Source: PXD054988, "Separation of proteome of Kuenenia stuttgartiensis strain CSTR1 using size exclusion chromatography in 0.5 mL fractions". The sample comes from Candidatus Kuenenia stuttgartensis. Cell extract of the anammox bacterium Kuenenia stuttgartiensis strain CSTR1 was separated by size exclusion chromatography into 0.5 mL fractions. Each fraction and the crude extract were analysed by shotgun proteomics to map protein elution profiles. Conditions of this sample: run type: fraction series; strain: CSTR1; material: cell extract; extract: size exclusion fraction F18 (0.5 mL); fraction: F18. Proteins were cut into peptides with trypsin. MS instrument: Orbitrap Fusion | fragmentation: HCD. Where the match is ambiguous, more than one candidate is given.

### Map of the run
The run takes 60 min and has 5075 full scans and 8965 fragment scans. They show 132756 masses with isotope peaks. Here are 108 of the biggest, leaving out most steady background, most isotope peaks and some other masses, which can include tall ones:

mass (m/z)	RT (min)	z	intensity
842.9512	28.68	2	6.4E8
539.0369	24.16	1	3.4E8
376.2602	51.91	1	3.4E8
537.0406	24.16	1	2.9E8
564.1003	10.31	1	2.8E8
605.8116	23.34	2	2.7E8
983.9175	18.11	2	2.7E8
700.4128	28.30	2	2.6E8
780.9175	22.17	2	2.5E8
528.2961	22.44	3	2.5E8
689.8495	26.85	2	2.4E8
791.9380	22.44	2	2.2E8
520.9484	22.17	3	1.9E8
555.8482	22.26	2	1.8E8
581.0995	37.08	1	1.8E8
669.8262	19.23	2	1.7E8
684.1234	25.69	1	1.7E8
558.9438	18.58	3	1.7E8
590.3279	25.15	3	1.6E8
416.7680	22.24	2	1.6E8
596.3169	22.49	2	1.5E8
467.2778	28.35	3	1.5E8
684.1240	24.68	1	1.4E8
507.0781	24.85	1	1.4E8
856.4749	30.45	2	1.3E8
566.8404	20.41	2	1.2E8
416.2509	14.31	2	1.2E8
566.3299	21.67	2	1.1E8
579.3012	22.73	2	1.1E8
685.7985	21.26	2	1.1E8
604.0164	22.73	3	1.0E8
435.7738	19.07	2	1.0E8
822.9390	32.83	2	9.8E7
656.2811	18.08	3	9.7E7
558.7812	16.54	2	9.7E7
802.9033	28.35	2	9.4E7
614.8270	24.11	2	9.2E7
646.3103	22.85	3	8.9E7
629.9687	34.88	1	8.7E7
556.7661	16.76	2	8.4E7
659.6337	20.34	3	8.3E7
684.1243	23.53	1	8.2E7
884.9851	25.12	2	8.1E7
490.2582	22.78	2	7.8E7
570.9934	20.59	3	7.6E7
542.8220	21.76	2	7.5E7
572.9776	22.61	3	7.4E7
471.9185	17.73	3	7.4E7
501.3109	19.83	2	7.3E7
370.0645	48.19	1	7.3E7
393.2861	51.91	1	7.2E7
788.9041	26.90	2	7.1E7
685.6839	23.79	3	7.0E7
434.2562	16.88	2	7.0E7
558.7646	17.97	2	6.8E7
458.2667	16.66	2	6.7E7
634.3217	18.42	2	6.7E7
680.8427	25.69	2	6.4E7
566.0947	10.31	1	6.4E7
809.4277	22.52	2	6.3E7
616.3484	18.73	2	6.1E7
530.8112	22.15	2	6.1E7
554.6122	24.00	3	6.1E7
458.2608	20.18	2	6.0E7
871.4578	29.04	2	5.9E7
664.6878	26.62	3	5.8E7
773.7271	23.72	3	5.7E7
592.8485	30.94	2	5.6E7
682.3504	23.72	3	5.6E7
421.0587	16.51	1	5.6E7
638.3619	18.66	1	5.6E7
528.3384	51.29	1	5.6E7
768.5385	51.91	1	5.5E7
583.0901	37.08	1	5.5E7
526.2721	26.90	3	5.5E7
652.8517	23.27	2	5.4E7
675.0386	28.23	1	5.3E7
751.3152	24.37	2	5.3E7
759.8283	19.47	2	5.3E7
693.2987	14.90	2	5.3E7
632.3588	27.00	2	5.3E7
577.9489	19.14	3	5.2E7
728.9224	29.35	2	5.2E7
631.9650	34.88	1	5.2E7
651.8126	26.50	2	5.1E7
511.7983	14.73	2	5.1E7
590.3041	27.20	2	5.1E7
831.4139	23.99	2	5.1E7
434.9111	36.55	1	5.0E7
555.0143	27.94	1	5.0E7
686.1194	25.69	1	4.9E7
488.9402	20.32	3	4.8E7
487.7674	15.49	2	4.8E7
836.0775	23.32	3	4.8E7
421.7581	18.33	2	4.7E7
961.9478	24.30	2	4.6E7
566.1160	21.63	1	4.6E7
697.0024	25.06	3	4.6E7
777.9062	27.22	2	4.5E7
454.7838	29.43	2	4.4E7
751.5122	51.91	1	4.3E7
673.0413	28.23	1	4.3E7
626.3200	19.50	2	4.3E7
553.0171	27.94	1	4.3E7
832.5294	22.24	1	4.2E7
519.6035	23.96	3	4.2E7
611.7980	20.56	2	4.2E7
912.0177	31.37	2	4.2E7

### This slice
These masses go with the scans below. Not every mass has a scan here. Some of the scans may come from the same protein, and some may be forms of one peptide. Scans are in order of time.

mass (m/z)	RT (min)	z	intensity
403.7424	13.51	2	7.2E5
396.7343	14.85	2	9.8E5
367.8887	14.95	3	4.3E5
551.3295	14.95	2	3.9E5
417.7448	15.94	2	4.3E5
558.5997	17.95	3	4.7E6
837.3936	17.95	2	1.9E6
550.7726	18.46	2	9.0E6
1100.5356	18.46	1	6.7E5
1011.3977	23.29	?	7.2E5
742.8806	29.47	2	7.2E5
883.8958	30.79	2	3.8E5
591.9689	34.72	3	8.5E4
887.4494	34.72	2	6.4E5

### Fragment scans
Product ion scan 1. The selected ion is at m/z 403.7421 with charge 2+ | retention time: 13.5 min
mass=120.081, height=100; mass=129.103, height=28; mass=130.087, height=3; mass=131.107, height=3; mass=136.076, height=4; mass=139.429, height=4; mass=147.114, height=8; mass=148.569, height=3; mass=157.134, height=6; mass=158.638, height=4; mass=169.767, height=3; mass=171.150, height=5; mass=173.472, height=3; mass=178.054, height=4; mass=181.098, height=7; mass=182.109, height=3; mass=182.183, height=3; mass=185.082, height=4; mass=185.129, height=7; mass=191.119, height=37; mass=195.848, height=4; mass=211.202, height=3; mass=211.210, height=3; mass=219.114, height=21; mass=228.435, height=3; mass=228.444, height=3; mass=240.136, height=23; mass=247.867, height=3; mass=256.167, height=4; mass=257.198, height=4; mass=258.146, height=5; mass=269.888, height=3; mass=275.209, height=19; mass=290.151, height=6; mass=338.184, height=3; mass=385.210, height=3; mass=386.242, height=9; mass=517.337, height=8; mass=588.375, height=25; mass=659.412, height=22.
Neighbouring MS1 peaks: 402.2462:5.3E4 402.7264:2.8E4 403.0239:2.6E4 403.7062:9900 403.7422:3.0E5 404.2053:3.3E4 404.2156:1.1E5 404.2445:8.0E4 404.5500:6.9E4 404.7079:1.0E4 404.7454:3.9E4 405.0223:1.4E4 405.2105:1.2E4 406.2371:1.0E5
Possible peptides: {"FAAIEKK": "almost certain, 99%"}
Labelled peaks: 120.08 -> imm. F, 129.10 -> y1-H2O, 130.09 -> y1-NH3, 147.11 -> y1, 157.13 -> int AI-CO, 185.13 -> int AI, 191.12 -> a2, 219.11 -> b2, 240.14 -> int EK-H2O, 256.17 -> int AAI, 257.20 -> y2-H2O, 258.15 -> int EK, 275.21 -> y2, 290.15 -> b3, 385.21 -> int AAIE, 386.24 -> y3-H2O, 517.34 -> y4, 588.38 -> y5, 659.41 -> y6

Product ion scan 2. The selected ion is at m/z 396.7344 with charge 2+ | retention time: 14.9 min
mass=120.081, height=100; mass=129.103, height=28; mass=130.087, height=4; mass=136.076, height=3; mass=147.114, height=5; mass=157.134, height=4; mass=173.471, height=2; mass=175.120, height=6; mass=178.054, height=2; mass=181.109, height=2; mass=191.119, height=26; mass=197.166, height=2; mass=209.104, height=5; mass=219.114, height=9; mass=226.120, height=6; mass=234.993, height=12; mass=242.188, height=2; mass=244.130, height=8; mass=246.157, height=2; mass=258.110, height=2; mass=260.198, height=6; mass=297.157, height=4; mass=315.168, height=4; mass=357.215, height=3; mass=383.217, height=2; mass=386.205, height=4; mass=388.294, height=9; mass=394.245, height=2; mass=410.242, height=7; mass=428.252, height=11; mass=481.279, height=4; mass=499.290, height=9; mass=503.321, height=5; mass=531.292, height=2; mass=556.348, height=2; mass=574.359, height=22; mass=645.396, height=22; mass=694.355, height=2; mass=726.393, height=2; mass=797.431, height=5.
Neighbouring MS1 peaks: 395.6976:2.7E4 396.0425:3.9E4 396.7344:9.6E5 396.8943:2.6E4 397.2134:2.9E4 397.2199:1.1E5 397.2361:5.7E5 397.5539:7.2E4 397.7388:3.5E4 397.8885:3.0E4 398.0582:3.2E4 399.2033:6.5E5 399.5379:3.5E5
Possible peptides: {"FAADKLK": "almost certain, 99%"}
Labelled peaks: 120.08 -> imm. F, 129.10 -> y1-H2O, 130.09 -> y1-NH3, 147.11 -> y1, 191.12 -> a2, 219.11 -> b2, 242.19 -> y2-H2O, 244.13 -> int DK, 258.11 -> int AAD, 260.20 -> y2, 315.17 -> b6-NH3^2, 357.22 -> int DKL, 386.21 -> int AADK, 388.29 -> y3, 428.25 -> int ADKL, 503.32 -> y4, 556.35 -> y5-H2O, 574.36 -> y5, 645.40 -> y6

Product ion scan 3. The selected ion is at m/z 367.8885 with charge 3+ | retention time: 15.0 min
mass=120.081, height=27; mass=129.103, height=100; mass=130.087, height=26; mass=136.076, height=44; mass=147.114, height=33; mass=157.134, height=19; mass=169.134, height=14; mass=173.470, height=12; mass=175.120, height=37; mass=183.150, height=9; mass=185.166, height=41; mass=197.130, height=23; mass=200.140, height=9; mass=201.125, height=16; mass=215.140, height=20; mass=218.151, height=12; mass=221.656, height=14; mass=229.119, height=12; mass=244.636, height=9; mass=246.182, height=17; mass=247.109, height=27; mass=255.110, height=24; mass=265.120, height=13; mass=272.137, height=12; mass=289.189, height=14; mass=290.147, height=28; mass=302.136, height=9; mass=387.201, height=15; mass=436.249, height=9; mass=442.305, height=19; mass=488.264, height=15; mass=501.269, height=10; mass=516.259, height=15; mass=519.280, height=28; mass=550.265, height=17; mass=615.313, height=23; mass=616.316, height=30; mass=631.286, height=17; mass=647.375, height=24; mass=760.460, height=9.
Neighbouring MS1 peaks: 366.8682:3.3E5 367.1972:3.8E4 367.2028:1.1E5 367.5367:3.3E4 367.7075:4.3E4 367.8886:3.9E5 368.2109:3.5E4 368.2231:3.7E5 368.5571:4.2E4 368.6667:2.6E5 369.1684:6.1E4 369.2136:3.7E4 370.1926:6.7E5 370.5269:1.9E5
Possible peptides: {"LVEIKTEAAK": "almost certain, 99%"}
Labelled peaks: 129.10 -> y1-H2O, 130.09 -> y1-NH3, 147.11 -> y1, 185.17 -> a2, 200.14 -> y2-H2O, 201.13 -> y2-NH3, 218.15 -> y2, 289.19 -> y3, 302.14 -> int TEA, 436.25 -> y8-H2O^2, 501.27 -> y5-H2O, 519.28 -> y5, 647.38 -> y6, 760.46 -> y7

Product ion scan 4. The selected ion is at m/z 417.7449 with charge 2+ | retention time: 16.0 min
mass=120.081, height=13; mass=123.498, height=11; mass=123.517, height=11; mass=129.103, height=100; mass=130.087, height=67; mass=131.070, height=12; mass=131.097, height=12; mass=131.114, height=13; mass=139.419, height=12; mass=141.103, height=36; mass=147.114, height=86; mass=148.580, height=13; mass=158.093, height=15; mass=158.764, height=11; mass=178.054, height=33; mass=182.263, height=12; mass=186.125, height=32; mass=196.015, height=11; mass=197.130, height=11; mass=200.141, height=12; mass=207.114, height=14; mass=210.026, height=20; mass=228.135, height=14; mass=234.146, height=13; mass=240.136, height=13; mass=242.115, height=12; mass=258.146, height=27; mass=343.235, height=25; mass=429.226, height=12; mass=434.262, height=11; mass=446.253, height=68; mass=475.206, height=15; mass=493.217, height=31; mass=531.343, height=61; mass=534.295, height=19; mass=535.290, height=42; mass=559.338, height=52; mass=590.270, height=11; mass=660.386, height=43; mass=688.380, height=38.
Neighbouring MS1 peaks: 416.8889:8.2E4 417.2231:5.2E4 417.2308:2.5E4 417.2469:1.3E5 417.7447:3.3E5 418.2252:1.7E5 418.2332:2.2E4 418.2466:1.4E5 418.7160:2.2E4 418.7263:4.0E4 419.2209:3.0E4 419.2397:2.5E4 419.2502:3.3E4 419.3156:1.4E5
Possible peptides: {"RFAAIEK": "about even, 50%"}
Labelled peaks: 120.08 -> imm. F, 129.10 -> y1-H2O, 130.09 -> y1-NH3, 147.11 -> y1, 258.15 -> y2-H2O, 429.23 -> b4-NH3, 446.25 -> b4, 531.34 -> a5, 559.34 -> b5, 660.39 -> a6, 688.38 -> b6

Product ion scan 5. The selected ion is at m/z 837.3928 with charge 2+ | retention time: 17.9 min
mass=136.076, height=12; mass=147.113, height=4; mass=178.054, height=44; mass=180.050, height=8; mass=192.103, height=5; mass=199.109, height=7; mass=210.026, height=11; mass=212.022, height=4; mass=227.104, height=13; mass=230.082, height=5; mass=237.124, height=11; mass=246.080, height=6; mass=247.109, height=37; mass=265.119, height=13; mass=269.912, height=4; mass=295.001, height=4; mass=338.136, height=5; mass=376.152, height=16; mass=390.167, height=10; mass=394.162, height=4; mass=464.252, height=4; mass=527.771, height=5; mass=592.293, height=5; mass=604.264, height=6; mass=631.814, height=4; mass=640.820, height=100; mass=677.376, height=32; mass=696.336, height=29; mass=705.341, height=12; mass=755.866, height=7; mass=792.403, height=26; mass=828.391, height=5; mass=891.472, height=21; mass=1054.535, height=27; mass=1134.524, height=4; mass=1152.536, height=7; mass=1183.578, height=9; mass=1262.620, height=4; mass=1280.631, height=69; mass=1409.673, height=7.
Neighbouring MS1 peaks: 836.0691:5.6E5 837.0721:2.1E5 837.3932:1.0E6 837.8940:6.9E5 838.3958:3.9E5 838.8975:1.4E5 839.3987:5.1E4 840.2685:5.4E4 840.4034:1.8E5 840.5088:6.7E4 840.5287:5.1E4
Possible peptides: {"YTEPEYVDGRGPYK": "almost certain, 99%"}
Labelled peaks: 136.08 -> imm. Y, 147.11 -> y1, 199.11 -> int EP-CO, 227.10 -> int EP, 237.12 -> a2, 247.11 -> b2-H2O, 265.12 -> b2, 376.15 -> b3-H2O, 390.17 -> int PEY, 394.16 -> b3, 464.25 -> y4, 527.77 -> y9^2, 592.29 -> y10^2, 604.26 -> int PEYVD, 631.81 -> y11-H2O^2, 640.82 -> y11^2, 677.38 -> y6, 696.34 -> y12-H2O^2, 705.34 -> y12^2, 755.87 -> y13^2, 792.40 -> y7, 828.39 -> p-H2O^2, 891.47 -> y8, 1054.54 -> y9, 1183.58 -> y10, 1262.62 -> y11-H2O, 1280.63 -> y11, 1409.67 -> y12

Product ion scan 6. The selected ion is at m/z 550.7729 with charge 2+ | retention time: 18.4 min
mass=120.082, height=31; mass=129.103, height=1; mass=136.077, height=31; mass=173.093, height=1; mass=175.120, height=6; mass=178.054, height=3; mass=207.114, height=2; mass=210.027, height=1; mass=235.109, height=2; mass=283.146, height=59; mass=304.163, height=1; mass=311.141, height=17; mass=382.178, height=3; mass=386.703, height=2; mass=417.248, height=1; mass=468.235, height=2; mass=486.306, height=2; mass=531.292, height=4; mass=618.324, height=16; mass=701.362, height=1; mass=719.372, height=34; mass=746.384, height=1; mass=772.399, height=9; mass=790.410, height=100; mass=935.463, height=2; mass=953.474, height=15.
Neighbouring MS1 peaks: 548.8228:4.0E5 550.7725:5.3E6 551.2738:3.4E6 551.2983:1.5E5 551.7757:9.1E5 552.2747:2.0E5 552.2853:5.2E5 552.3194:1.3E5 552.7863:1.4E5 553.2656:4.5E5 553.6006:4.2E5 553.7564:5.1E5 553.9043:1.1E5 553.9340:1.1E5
Possible peptides: {"FYATSNLER": "almost certain, 99%"}
Labelled peaks: 120.08 -> imm. F, 136.08 -> imm. Y, 173.09 -> int AT, 175.12 -> y1, 207.11 -> int YA-CO, 235.11 -> int YA, 283.15 -> a2, 304.16 -> y2, 311.14 -> b2, 382.18 -> b3, 386.70 -> y7-H2O^2, 417.25 -> y3, 468.24 -> y8-H2O^2, 531.29 -> y4, 618.32 -> y5, 701.36 -> y6-H2O, 719.37 -> y6, 772.40 -> y7-H2O, 790.41 -> y7, 935.46 -> y8-H2O, 953.47 -> y8

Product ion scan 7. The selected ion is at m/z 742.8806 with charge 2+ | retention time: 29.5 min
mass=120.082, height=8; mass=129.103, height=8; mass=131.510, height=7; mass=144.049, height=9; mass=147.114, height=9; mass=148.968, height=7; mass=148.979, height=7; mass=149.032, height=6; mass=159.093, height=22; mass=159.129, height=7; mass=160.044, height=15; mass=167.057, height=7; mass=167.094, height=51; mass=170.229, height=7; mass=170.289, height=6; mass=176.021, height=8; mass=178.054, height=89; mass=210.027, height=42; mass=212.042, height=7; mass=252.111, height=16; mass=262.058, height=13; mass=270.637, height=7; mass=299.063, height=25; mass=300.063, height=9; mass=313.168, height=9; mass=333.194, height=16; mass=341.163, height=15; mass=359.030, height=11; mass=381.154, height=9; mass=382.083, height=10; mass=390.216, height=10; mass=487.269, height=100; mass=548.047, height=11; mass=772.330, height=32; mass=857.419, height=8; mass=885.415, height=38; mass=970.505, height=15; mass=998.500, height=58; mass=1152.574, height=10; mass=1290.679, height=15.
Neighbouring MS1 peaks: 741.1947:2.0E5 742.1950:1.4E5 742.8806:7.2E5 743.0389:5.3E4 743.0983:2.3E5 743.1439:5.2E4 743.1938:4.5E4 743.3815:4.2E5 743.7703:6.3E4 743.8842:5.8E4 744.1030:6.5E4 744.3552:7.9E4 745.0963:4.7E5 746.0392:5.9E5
Possible peptides: {"H[Carbamidomethyl]GEYLDLLPGWK": "about even, 55%", "[Carbamidomethyl]-HGEYLDLLPGWK": "less likely, 35%"}
Positional isomers that this scan does not fully resolve.
Labelled peaks (top candidate): 129.10 -> y1-H2O, 147.11 -> y1, 159.09 -> imm. W, 167.09 -> a1, 252.11 -> b2, 333.19 -> y2, 341.16 -> int PGW, 381.15 -> b3, 390.22 -> y3, 487.27 -> y4, 772.33 -> b6, 857.42 -> a7, 885.42 -> b7, 970.51 -> a8, 998.50 -> b8, 1152.57 -> b10, 1290.68 -> y11

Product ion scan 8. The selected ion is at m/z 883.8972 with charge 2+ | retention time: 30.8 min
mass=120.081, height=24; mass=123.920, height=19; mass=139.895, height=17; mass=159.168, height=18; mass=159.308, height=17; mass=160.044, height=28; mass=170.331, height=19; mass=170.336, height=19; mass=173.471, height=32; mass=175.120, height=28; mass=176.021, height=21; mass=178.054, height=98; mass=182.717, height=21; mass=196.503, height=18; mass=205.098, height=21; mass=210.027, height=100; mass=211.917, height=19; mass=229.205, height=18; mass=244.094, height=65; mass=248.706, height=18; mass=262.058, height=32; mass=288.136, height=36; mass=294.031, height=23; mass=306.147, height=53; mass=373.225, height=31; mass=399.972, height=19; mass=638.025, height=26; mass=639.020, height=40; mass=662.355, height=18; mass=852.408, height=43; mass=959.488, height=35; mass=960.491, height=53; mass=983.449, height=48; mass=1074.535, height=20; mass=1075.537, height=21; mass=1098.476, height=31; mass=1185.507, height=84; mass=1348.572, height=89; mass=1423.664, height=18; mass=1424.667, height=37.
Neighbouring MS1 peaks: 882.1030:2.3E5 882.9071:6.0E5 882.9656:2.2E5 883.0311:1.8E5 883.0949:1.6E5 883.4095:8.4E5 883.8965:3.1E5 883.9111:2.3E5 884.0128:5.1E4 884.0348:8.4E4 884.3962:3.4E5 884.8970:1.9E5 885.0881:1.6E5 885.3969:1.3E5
Possible peptides: {"FGTIYSDMGMFQVDR": "almost certain, 99%"}
Labelled peaks: 120.08 -> imm. F, 175.12 -> y1, 205.10 -> b2, 288.14 -> b3-H2O, 306.15 -> b3, 852.41 -> y7, 983.45 -> y8, 1098.48 -> y9, 1185.51 -> y10, 1348.57 -> y11

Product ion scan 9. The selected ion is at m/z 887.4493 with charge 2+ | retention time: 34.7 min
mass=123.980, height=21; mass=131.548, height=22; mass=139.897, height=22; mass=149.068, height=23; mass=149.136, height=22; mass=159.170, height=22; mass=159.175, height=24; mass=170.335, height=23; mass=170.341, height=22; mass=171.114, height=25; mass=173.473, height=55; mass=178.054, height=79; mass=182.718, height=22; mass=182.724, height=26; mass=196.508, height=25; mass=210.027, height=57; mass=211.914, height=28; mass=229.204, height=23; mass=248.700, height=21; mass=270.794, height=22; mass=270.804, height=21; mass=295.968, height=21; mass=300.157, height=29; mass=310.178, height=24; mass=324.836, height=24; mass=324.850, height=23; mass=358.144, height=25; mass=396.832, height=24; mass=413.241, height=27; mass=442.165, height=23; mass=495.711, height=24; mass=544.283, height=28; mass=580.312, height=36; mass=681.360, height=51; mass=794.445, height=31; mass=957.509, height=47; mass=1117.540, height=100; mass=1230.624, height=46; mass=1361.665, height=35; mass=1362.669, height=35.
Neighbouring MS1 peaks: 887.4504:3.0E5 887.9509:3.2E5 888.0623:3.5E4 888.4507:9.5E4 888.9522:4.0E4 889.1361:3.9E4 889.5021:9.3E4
Possible peptides: {"LGLEMIC[Carbamidomethyl]YLTGNVYK": "almost certain, 98%"}
Labelled peaks: 171.11 -> b2, 300.16 -> int GLE, 310.18 -> y2, 413.24 -> b4, 544.28 -> b5, 580.31 -> y5, 681.36 -> y6, 794.45 -> y7, 957.51 -> y8, 1117.54 -> y9, 1230.62 -> y10, 1361.67 -> y11, 1362.67 -> y11+i

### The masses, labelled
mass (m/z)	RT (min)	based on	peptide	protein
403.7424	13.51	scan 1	FAAIEKK	hao
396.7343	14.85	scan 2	FAADKLK	hao
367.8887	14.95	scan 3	LVEIKTEAAK	hao
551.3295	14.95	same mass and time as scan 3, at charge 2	LVEIKTEAAK	hao
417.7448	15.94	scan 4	RFAAIEK (uncertain)	hao, if the peptide is right
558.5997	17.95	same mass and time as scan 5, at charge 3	YTEPEYVDGRGPYK	hao
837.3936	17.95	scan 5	YTEPEYVDGRGPYK	hao
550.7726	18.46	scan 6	FYATSNLER	hao
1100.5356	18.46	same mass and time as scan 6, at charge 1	FYATSNLER	hao
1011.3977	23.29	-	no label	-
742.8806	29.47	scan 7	H[Carbamidomethyl]GEYLDLLPGWK (site uncertain)	hao
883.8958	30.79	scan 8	FGTIYSDMGMFQVDR	hao
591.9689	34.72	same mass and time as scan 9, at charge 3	LGLEMIC[Carbamidomethyl]YLTGNVYK	hao
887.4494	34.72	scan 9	LGLEMIC[Carbamidomethyl]YLTGNVYK	hao

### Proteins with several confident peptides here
- Scans 1, 2, 3, 5, 6, 7, 8 and 9: 8 peptides of Hydroxylamine oxidoreductase (hao, Q1PX48, Kuenenia stuttgartiensis). These scans cover residues 70-83, 316-330, 354-360, 416-439, 463-472, 476-482 and 495-506 of its 536 residues. Scan 4 may belong here too.